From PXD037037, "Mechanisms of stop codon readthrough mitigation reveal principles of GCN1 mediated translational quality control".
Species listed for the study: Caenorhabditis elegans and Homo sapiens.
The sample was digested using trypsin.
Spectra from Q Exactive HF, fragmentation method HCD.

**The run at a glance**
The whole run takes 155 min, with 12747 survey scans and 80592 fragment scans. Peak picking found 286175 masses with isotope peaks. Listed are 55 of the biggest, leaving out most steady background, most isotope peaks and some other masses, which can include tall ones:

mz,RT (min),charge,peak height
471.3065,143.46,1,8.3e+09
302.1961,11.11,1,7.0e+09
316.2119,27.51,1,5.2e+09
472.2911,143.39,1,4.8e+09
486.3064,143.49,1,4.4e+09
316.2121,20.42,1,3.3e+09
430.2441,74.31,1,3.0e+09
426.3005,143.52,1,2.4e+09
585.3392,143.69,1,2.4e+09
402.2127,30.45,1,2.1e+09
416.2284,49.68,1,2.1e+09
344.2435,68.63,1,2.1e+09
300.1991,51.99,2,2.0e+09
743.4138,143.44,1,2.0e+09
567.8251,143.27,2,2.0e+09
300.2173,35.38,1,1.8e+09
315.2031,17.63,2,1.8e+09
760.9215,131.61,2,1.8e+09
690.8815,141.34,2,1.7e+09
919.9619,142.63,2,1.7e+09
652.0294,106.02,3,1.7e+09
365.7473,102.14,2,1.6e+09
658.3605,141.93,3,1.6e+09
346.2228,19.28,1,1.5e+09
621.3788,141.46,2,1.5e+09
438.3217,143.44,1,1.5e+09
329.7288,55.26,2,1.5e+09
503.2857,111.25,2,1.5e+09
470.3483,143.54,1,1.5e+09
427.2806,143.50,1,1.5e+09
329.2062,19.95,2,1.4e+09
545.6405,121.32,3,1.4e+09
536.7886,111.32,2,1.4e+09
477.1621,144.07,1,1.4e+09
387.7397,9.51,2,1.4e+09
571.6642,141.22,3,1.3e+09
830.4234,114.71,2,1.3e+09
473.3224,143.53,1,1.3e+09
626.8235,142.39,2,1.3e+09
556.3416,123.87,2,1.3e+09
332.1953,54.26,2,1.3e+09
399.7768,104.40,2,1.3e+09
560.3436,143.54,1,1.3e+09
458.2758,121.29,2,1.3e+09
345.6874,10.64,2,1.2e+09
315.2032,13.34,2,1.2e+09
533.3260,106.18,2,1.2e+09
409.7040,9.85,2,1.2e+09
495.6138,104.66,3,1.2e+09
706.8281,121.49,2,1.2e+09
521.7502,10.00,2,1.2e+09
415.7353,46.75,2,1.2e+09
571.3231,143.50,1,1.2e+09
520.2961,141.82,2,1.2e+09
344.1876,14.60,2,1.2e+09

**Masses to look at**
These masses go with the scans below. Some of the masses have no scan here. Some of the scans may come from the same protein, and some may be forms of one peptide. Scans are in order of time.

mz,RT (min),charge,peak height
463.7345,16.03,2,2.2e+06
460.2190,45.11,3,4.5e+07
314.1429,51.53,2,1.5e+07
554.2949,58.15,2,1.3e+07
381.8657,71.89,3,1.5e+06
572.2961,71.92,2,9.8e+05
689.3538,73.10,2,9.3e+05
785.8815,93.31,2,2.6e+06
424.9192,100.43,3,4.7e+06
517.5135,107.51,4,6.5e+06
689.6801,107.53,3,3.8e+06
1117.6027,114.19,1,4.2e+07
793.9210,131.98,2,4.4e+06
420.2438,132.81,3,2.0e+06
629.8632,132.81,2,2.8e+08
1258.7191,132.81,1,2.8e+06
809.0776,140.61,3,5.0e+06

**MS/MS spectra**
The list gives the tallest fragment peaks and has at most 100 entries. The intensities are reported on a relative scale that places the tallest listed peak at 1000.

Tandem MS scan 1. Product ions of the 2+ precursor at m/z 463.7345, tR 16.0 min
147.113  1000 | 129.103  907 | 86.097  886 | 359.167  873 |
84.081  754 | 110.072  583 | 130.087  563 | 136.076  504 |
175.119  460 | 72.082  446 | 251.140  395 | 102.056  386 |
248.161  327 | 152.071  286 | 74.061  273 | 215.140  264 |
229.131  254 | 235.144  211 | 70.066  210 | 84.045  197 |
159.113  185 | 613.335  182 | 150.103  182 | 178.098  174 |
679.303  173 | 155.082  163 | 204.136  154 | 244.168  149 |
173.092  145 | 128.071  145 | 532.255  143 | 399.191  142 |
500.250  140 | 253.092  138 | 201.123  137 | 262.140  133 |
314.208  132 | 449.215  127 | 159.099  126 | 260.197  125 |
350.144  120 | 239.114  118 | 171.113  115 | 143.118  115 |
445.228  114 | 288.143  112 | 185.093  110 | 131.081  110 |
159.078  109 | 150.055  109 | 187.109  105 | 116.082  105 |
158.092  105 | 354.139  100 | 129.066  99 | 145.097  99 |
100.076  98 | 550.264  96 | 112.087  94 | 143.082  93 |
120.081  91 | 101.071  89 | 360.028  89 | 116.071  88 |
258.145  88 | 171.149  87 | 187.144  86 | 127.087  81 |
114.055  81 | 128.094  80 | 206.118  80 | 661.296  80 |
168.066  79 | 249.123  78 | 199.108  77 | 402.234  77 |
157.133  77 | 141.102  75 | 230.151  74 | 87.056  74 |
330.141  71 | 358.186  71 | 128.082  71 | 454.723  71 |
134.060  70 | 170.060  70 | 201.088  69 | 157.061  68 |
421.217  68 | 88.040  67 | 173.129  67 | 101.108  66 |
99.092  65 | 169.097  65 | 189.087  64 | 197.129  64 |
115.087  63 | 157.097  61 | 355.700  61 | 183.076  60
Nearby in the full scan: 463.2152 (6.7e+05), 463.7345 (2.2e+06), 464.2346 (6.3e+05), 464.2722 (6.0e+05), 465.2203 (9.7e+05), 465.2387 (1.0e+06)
Fragment annotation: y1 +K at 147.11, y2 +T at 248.16, b4 at 421.22, b5 +E at 550.26, b6 +E at 679.30, y1-H2O at 129.10, y1-NH3 at 130.09, y2-H2O at 230.15, b5-H2O at 532.26, b6-H2O at 661.30, p-H2O^2 at 454.72, imm(P) at 70.07, imm(V) at 72.08, imm(T) at 74.06, imm(E-H2O) at 84.05, imm(K-NH3) at 84.08, imm(K) at 101.11, imm(E) at 102.06, imm(H) at 110.07
Assignment: HPSVEETK - highly likely, 95%

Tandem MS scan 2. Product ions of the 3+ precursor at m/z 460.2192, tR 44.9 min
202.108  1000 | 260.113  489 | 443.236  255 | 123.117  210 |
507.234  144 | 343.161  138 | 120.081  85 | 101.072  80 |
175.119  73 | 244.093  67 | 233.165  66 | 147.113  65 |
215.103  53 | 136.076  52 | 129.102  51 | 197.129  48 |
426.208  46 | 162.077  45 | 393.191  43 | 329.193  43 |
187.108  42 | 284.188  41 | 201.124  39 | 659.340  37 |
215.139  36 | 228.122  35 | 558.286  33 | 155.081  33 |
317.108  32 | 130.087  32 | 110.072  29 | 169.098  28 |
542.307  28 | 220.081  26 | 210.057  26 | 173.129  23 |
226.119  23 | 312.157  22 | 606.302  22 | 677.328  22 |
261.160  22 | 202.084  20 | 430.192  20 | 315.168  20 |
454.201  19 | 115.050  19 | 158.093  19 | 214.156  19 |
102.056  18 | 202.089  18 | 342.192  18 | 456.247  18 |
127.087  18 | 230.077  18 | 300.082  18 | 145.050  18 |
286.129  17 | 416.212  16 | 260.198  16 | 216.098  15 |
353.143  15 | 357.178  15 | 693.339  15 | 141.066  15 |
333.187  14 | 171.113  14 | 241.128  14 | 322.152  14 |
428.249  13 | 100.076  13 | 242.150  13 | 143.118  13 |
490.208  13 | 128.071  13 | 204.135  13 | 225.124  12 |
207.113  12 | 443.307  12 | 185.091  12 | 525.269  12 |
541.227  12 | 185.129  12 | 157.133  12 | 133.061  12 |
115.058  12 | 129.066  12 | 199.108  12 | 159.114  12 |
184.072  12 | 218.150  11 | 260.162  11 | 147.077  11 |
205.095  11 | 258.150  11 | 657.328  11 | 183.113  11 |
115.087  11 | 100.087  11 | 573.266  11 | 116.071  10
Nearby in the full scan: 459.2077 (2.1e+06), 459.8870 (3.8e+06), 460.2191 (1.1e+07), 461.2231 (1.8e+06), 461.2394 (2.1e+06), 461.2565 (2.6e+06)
Fragment annotation: none
Assignment: not identified

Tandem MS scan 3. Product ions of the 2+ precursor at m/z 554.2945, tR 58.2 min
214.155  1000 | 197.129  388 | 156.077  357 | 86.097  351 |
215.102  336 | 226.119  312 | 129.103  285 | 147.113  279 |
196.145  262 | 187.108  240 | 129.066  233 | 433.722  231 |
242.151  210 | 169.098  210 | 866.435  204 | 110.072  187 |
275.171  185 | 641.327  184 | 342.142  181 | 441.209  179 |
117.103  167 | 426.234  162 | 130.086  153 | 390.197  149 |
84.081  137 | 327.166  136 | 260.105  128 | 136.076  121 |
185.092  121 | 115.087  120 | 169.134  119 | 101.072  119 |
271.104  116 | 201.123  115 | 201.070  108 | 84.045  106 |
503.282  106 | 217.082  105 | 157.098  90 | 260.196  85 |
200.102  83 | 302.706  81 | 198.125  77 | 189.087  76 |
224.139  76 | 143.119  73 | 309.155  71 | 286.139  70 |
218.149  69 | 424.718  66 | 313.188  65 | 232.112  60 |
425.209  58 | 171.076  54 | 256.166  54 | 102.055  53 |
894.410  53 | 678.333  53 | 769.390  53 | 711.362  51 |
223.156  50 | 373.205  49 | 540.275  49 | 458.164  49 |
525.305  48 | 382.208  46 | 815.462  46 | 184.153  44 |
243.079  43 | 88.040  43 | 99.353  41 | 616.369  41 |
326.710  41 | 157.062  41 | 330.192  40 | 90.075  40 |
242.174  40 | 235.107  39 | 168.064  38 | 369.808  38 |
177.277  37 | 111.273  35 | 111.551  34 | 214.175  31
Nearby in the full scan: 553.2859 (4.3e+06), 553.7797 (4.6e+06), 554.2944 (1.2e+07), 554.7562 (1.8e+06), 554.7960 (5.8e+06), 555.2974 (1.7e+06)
Fragment annotation: y1 +H at 156.08, y2 +D at 271.10, y3 +A at 342.14, y4 +V at 441.21, y5 +V at 540.28, y6 +T at 641.33, y7 +Q at 769.39, y8 +P at 866.44, y8^2 at 433.72, b2 +QI at 242.15, y8-H2O^2 at 424.72, y8-NH3^2 at 425.21, b2-H2O at 224.14, a1 at 101.07, a2 at 214.16, int VAD at 286.14, int PQT-H2O at 309.16, int PQT at 327.17, int PQTV at 426.23, int PQTVV at 525.31, imm(Q-NH3) at 84.05, imm(L/I) at 86.10, imm(D) at 88.04, imm(H) at 110.07
Assignment: QIPQTVVADH - almost certain, 99%

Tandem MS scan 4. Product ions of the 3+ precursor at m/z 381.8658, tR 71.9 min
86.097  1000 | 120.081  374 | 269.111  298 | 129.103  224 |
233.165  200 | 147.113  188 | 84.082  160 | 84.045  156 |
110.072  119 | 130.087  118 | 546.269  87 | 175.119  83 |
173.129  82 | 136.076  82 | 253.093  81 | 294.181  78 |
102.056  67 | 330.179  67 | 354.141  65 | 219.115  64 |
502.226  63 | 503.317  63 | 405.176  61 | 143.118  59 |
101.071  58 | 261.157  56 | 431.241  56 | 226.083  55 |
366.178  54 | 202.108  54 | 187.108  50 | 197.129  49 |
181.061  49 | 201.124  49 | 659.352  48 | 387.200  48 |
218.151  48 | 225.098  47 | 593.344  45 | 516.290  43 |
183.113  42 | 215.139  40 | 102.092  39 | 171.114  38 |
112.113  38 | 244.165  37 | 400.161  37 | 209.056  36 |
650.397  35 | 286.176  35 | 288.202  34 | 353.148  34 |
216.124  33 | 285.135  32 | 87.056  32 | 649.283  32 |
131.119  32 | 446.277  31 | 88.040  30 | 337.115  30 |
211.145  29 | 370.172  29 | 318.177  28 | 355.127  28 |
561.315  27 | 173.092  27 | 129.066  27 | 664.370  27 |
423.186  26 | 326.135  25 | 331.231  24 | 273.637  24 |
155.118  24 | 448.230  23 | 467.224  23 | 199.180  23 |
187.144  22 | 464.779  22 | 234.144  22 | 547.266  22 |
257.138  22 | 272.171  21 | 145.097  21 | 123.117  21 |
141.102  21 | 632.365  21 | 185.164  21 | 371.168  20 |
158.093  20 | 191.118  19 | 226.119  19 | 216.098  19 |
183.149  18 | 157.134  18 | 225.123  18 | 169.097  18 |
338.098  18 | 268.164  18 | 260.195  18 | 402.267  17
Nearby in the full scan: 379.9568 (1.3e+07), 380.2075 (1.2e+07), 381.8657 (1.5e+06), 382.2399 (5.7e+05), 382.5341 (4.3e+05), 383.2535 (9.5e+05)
Fragment annotation: y1 +K at 147.11, y2 +F at 294.18, y3 +H at 431.24, y3^2 at 216.12, y4 +D at 546.27, y4^2 at 273.64, y5 +L at 659.35, y5^2 at 330.18, y1-H2O at 129.10, y1-NH3 at 130.09, b2-H2O at 225.10, b2-NH3 at 226.08, b3-H2O at 354.14, b3-NH3 at 355.13, b4-H2O at 467.22, a1 at 101.07, int LDH at 366.18, int DHF at 400.16, imm(E-H2O) at 84.05, imm(K-NH3) at 84.08, imm(L/I) at 86.10, imm(N) at 87.06, imm(D) at 88.04, imm(E) at 102.06, imm(H) at 110.07, imm(F) at 120.08
Assignment: QNEILDHFK - almost certain, 99%

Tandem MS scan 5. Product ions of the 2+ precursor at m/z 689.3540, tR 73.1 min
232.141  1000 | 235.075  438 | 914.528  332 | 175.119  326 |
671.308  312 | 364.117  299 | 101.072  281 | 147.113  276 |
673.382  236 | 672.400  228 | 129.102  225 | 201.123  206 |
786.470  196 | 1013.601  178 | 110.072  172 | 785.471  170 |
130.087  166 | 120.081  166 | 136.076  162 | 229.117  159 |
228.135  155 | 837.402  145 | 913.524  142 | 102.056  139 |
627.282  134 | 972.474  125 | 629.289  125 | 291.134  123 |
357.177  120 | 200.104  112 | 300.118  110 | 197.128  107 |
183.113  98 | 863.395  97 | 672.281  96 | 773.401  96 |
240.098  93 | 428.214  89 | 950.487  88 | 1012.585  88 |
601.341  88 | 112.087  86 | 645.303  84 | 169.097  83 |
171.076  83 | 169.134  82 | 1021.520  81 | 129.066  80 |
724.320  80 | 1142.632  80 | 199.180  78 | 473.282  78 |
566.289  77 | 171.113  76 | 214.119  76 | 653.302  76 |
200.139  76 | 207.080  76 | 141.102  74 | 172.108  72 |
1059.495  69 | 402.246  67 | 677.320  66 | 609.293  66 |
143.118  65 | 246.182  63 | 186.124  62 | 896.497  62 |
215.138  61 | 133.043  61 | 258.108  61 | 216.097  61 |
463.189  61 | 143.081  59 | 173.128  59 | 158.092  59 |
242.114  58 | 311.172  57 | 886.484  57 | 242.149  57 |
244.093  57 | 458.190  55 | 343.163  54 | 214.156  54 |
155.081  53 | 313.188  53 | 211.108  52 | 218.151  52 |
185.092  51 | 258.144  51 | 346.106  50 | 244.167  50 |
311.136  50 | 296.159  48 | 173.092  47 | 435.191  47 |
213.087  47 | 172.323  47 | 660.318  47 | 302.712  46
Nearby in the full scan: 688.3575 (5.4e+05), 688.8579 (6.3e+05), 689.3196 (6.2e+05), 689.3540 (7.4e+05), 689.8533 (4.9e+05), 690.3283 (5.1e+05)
Fragment annotation: y1 +K at 147.11, y2 +V at 246.18, y5 +M(ox)SE at 609.29, y6 +D at 724.32, y7 +L at 837.40, y8 +I at 950.49, y9 +A at 1021.52, b2 +VE at 229.12, b3 +Q at 357.18, b4 +A at 428.21, y1-H2O at 129.10, y1-NH3 at 130.09, y6-CH4SO at 660.32, y7-CH4SO at 773.40, y8-CH4SO at 886.48, y10-H2O^2 at 566.29, b2-H2O at 211.11, a2 at 201.12, imm(Q) at 101.07, imm(E) at 102.06
Assignment: VEQAILDM(ox)SEVK - highly likely, 90%

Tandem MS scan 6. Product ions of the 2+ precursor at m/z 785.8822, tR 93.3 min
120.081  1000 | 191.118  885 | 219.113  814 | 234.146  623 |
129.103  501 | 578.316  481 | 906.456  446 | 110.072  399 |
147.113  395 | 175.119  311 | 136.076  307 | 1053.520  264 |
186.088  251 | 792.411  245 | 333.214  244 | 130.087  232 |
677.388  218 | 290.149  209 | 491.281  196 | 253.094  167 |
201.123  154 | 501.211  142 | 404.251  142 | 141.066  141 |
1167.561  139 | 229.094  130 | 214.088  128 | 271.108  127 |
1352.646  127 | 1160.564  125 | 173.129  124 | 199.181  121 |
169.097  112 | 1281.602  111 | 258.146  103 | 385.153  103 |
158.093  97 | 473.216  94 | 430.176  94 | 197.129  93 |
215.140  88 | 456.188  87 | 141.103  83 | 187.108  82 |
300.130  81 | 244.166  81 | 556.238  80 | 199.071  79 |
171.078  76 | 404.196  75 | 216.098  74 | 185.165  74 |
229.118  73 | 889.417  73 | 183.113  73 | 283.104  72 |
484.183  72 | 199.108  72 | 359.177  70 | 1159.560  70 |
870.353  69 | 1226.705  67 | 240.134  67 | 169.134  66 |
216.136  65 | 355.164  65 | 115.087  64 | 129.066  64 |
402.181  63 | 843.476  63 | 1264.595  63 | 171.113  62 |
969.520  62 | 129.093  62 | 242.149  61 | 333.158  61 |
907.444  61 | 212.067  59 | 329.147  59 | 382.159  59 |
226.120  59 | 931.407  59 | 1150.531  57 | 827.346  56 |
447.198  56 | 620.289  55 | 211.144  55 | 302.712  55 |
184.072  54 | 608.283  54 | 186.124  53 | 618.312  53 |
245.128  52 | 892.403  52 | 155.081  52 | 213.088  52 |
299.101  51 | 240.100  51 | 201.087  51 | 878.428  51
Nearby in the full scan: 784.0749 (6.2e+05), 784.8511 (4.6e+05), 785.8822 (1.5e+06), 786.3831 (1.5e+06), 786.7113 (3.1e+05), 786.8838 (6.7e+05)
Fragment annotation: y1 +K at 147.11, y2 +S at 234.15, y3 +V at 333.21, y4 +A at 404.25, y5 +S at 491.28, y6 +S at 578.32, y7 +V at 677.39, y8 +D at 792.41, y9 +N at 906.46, y10 +F at 1053.52, y11 +N at 1167.56, y12 +N at 1281.60, y13 +A at 1352.65, b2 +AF at 219.11, b3 +A at 290.15, b4 +N at 404.20, y1-H2O at 129.10, y1-NH3 at 130.09, y2-H2O at 216.14, y11-NH3 at 1150.53, b5-NH3 at 501.21, a2 at 191.12, int AN-CO at 158.09, int VS-H2O at 169.10, int AV at 171.11, int AN at 186.09, int VS at 187.11, int NN at 229.09, int SAV-H2O at 240.13, int SAV at 258.15, int ANN at 300.13, int NDV at 329.15, int FAN at 333.16, int FANN at 447.20, imm(F) at 120.08
Assignment: AFANNFNDVSSAVSK - almost certain, 99%

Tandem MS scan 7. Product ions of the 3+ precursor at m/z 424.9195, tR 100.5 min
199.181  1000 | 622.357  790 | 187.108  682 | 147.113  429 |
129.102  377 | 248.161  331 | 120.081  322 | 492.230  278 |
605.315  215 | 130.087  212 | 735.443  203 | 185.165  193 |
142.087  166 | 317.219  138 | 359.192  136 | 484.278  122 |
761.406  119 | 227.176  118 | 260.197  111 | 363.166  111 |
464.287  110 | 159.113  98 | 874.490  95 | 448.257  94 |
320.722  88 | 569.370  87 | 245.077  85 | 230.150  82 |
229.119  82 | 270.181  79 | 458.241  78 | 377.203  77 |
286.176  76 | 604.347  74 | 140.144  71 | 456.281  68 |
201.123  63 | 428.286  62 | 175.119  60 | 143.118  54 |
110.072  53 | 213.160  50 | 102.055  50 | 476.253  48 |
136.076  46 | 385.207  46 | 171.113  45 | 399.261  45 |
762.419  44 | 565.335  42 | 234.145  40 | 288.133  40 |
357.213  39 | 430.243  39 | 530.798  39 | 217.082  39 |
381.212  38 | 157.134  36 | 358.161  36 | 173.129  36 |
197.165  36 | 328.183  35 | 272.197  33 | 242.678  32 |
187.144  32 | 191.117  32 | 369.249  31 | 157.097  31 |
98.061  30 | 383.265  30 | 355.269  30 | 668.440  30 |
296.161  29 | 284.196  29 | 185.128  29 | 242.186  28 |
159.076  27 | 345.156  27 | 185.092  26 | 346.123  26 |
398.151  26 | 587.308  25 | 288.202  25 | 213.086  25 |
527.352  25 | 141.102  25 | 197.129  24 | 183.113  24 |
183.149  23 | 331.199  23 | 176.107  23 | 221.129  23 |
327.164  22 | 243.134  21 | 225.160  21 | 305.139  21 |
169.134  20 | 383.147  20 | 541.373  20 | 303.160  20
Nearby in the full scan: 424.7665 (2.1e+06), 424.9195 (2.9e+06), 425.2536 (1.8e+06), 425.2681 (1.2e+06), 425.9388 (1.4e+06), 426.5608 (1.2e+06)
Fragment annotation: y1 +K at 147.11, y2 +T at 248.16, y3 +E at 377.20, y4 +D at 492.23, y5 +L at 605.32, y5^2 at 303.16, y7 +GV at 761.41, y8 +I at 874.49, y9^2 +K(cm) at 530.80, b2 +LV at 213.16, b3 +K(cm) at 399.26, b5 +IG at 569.37, b6 +V at 668.44, y1-H2O at 129.10, y1-NH3 at 130.09, y2-H2O at 230.15, y3-H2O at 359.19, y5-H2O at 587.31, a2 at 185.17, a5 at 541.37, int IGV at 270.18, int DET at 346.12, int K(cm)IG at 357.21, int LDE at 358.16, int IGVL at 383.27, int GVLD at 385.21, int VK(cm)IG at 456.28, imm(E) at 102.06
Assignment: LVK(cm)IGVLDETK - more likely than not, 75%

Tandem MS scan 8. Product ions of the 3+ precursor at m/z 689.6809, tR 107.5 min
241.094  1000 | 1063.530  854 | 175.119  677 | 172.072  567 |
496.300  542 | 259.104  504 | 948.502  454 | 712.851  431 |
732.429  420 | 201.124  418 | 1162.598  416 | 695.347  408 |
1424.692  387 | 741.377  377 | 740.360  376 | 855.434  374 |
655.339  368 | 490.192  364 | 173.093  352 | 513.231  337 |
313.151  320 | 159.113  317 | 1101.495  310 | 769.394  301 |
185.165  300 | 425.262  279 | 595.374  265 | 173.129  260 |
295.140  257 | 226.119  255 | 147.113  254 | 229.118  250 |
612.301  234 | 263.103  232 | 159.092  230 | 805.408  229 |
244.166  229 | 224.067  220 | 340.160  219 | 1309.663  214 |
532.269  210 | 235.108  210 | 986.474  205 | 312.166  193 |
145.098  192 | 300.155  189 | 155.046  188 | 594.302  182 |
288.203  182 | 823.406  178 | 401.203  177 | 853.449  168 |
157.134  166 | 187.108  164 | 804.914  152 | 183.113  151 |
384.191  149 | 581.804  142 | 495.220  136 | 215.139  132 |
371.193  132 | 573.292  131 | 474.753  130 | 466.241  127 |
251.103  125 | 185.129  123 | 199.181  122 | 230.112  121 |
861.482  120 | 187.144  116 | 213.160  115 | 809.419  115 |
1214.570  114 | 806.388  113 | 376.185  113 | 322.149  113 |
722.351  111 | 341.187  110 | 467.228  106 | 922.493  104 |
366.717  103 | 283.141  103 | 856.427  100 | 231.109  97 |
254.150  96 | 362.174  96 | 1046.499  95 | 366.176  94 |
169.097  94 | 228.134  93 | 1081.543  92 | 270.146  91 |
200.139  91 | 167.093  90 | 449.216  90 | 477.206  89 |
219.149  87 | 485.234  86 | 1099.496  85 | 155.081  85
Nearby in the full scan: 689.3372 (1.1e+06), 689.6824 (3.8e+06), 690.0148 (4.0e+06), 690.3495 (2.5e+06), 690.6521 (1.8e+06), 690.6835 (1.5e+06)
Fragment annotation: y1 +R at 175.12, y2 +I at 288.20, y3 +H at 425.26, y4 +A at 496.30, y5 +V at 595.37, y6 +H at 732.43, y6^2 at 366.72, y8 +SE at 948.50, y8^2 at 474.75, y9 +D at 1063.53, y9^2 at 532.27, y10 +V at 1162.60, y10^2 at 581.80, y11 +F at 1309.66, y11^2 at 655.34, y12 +D at 1424.69, y12^2 at 712.85, y13^2 +I at 769.39, y14^2 +A at 804.91, y15^2 +T at 855.43, b2 +GN at 172.07, b3 +S at 259.10, y8-NH3^2 at 466.24, y9-NH3 at 1046.50, y10-NH3^2 at 573.29, b2-NH3 at 155.05, b3-H2O at 241.09, b4-H2O at 340.16, b6-NH3 at 513.23, b8-H2O at 740.36, a3 at 231.11, int TA-CO at 145.10, int TA-H2O at 155.08, int AI-CO at 157.13, int SV-CO at 159.11, int SV-H2O at 169.10, int TA at 173.09, int VT-CO at 173.13, int VT-H2O at 183.11, int AI at 185.13, int SV at 187.11, int VT at 201.12, int ID at 229.12, int DF-CO at 235.11, int DF at 263.10, int AID at 300.16, int DFV at 362.17, int EHV at 366.18, int IDF at 376.19, int TAID at 401.20
Assignment: GNSVTAIDFVDSEHVAHIR - almost certain, 99%

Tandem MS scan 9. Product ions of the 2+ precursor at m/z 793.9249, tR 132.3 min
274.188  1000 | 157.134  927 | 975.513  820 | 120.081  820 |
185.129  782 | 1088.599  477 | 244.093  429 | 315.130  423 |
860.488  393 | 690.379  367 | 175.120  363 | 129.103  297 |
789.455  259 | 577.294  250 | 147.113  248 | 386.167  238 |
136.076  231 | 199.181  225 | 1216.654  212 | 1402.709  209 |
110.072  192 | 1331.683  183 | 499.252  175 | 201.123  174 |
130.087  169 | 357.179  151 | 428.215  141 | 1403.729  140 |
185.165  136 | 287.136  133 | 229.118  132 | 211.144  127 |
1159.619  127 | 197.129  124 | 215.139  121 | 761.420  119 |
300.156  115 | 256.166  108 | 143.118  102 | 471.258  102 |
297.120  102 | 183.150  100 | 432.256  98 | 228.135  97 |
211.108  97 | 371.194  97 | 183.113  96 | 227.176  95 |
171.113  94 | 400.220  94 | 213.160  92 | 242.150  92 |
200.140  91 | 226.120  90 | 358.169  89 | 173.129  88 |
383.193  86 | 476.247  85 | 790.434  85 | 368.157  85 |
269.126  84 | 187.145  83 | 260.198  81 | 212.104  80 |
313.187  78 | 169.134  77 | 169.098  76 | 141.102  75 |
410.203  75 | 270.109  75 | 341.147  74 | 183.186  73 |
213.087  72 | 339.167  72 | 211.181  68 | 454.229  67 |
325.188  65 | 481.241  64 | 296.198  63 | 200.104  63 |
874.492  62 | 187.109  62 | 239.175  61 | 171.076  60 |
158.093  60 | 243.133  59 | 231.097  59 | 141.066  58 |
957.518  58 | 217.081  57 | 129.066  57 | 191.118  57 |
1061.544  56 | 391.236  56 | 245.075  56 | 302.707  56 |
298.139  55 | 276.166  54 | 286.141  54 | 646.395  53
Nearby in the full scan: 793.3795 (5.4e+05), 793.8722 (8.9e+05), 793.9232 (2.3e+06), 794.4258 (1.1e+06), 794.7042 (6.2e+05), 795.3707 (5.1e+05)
Fragment annotation: y1 +R at 175.12, y2 +V at 274.19, y4 +SD at 476.25, y5 +T at 577.29, y6 +I at 690.38, y7 +V at 789.46, y8 +A at 860.49, y9 +D at 975.51, y10 +I at 1088.60, y12 +GA at 1216.65, y13 +D at 1331.68, y14 +A at 1402.71, b2 +AI at 185.13, b3 +A at 256.17, b4 +D at 371.19, b5 +G at 428.22, b6 +A at 499.25, y1-NH3 at 158.09, b5-H2O at 410.20, b6-H2O at 481.24, a2 at 157.13, a5 at 400.22, a6 at 471.26, int GA at 129.07, int AV-CO at 143.12, int AV at 171.11, int VI-CO at 185.17, int IT-CO at 187.15, int IT-H2O at 197.13, int ID-CO at 201.12, int VI at 213.16, int IT at 215.14, int ID at 229.12, int GAI at 242.15, int ADG at 244.09, int DAV at 286.14, int IAD at 300.16, int ADGA at 315.13, int IADG at 357.18
Assignment: AIADGAIDAVITSDVR - almost certain, 99%

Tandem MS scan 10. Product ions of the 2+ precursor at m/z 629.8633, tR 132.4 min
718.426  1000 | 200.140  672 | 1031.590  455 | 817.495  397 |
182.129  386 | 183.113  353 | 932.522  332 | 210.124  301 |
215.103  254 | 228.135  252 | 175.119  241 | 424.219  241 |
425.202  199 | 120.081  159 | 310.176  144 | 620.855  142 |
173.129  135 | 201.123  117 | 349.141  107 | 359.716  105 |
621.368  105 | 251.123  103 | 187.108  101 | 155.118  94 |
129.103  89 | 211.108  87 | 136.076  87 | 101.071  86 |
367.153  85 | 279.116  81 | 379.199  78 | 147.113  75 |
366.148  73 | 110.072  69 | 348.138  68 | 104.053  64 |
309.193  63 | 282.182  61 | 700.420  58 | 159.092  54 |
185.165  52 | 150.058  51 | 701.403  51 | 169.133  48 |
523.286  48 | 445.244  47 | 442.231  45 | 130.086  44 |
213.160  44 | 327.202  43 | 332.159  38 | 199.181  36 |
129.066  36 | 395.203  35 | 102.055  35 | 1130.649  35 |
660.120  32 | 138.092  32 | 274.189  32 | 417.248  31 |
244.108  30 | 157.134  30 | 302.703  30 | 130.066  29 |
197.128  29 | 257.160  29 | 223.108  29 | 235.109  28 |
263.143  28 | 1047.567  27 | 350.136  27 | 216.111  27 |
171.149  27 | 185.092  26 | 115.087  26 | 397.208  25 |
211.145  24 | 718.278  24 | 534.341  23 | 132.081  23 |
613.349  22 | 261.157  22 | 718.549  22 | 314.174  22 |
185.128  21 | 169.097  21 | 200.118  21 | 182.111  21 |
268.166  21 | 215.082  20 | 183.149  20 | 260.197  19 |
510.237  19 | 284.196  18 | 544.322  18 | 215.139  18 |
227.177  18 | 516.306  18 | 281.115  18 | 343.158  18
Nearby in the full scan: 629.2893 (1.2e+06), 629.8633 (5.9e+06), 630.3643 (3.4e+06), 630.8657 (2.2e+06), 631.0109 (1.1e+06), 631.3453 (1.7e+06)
Fragment annotation: y1 +R at 175.12, y2 +V at 274.19, y4 +FI at 534.34, y5 +S at 621.37, y6 +P at 718.43, y6^2 at 359.72, y7 +V at 817.50, y8 +D at 932.52, y9 +V at 1031.59, y10 +V at 1130.65, b2 +QV at 228.14, b3 +V at 327.20, b4 +D at 442.23, y2-NH3 at 257.16, y6-H2O at 700.42, y6-NH3 at 701.40, b2-H2O at 210.12, b2-NH3 at 211.11, b3-H2O at 309.19, b3-NH3 at 310.18, b4-H2O at 424.22, b4-NH3 at 425.20, b5-H2O at 523.29, a1 at 101.07, a2 at 200.14, p-H2O^2 at 620.86, int VP-CO at 169.13, int PS at 185.09, int IV-CO at 185.17, int VD-CO at 187.11, int VP at 197.13, int IV at 213.16, int VD at 215.10, int SF at 235.11, int VVD at 314.17, int PSF at 332.16, int PSFI at 445.24, imm(F) at 120.08
Assignment: QVVDVPSFIVR - almost certain, 99%

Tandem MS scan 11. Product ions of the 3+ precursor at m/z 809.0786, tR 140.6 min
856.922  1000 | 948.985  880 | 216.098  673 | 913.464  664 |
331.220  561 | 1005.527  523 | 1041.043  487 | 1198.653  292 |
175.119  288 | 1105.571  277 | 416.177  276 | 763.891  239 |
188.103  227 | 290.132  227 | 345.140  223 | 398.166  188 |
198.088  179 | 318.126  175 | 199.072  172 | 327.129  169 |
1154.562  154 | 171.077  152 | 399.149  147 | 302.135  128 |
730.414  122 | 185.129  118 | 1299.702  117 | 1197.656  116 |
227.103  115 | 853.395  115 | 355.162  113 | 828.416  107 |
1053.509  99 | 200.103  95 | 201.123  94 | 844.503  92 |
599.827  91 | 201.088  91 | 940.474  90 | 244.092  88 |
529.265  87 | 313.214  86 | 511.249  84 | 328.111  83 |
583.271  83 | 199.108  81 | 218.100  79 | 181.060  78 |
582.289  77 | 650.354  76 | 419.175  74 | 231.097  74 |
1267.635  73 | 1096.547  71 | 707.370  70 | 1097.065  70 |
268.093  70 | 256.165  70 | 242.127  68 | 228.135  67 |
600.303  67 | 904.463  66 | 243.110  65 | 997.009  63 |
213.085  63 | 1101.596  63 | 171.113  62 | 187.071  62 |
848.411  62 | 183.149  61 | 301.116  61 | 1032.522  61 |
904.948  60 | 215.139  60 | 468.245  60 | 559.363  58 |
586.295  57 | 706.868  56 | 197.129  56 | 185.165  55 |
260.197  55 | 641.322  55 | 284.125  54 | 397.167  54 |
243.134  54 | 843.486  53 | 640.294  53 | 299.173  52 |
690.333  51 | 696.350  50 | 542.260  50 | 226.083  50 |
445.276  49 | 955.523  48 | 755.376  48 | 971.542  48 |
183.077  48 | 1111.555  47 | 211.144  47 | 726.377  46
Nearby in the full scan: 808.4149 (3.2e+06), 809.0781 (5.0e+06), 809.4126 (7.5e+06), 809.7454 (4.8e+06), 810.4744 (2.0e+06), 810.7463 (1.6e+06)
Fragment annotation: y1 +R at 175.12, y2 +R at 331.22, y9^2 at 586.30, y11^2 +QL at 706.87, y12^2 +N at 763.89, y13^2 +E at 828.42, y14^2 +G at 856.92, y15^2 +L at 913.46, y16^2 +A at 948.99, y17^2 +L at 1005.53, y18^2 +A at 1041.04, y19^2 +E at 1105.57, b2 +NT at 216.10, b3 +E at 345.14, b4 +A at 416.18, b5 +L at 529.27, b6 +A at 600.30, y5-NH3 at 690.33, y6-NH3 at 853.40, y8-NH3 at 1053.51, y9-NH3 at 1154.56, y10-NH3 at 1267.64, y12-NH3^2 at 755.38, y14-NH3^2 at 848.41, y15-H2O^2 at 904.46, y15-NH3^2 at 904.95, y16-NH3^2 at 940.47, y17-NH3^2 at 997.01, y18-NH3^2 at 1032.52, b2-H2O at 198.09, b2-NH3 at 199.07, b3-H2O at 327.13, b3-NH3 at 328.11, b4-H2O at 398.17, b4-NH3 at 399.15, b5-H2O at 511.25, b6-H2O at 582.29, b6-NH3 at 583.27, b7-NH3 at 696.35, a2 at 188.10, int LG at 171.11, int EA-H2O at 183.08, int AL at 185.13, int GE at 187.07, int LT-H2O at 197.13, int EA at 201.09, int SI at 201.12, int TE-H2O at 213.09, int LT at 215.14, int EN-H2O at 226.08, int TE at 231.10, int NQ at 243.11, int EN at 244.09, int ALA at 256.17, int TEA-H2O at 284.13, int GEN at 301.12, int TEA at 302.14, y11^2+i at 707.37
Assignment: NTEALALGENQLTSIYNFDRR - almost certain, 99%

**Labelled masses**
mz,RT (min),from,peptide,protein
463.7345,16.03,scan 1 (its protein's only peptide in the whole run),HPSVEETK,THEMIS (rests on one peptide)
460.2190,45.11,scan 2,unlabelled,-
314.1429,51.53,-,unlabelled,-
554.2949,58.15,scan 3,QIPQTVVADH,nlp-36
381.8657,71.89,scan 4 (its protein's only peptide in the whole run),QNEILDHFK,Cation efflux protein cytoplasmic domain-containing protein (Q20864) (rests on one peptide)
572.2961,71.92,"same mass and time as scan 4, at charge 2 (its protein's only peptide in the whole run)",QNEILDHFK,Cation efflux protein cytoplasmic domain-containing protein (Q20864) (rests on one peptide)
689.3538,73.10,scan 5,VEQAILDM(ox)SEVK,Domain of unknown function WSN domain-containing protein (O76623)
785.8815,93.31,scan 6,AFANNFNDVSSAVSK,Domain of unknown function WSN domain-containing protein (O76623)
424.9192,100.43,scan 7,LVK(cm)IGVLDETK (uncertain),"rps-9, if the peptide is right"
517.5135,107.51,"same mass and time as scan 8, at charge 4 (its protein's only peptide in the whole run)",GNSVTAIDFVDSEHVAHIR,Transmembrane protein 53 (Q9TZH8) (rests on one peptide)
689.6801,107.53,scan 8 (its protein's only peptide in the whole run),GNSVTAIDFVDSEHVAHIR,Transmembrane protein 53 (Q9TZH8) (rests on one peptide)
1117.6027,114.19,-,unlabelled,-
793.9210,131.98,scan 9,AIADGAIDAVITSDVR,rpn-3
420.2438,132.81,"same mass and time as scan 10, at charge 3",QVVDVPSFIVR,rps-9
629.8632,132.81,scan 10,QVVDVPSFIVR,rps-9
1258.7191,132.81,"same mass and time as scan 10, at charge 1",QVVDVPSFIVR,rps-9
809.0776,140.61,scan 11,NTEALALGENQLTSIYNFDRR,rpn-3

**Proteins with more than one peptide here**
- Scans 5 and 6: 2 peptides of Domain of unknown function WSN domain-containing protein (CELE_Y57G7A.6, O76623). These scans cover residues 135-146 and 522-536 of its 891 residues.
- Scans 9 and 11: 2 peptides of 26S proteasome non-ATPase regulatory subunit 3 (rpn-3, Q04908). These scans cover residues 149-169 and 409-424 of its 504 residues.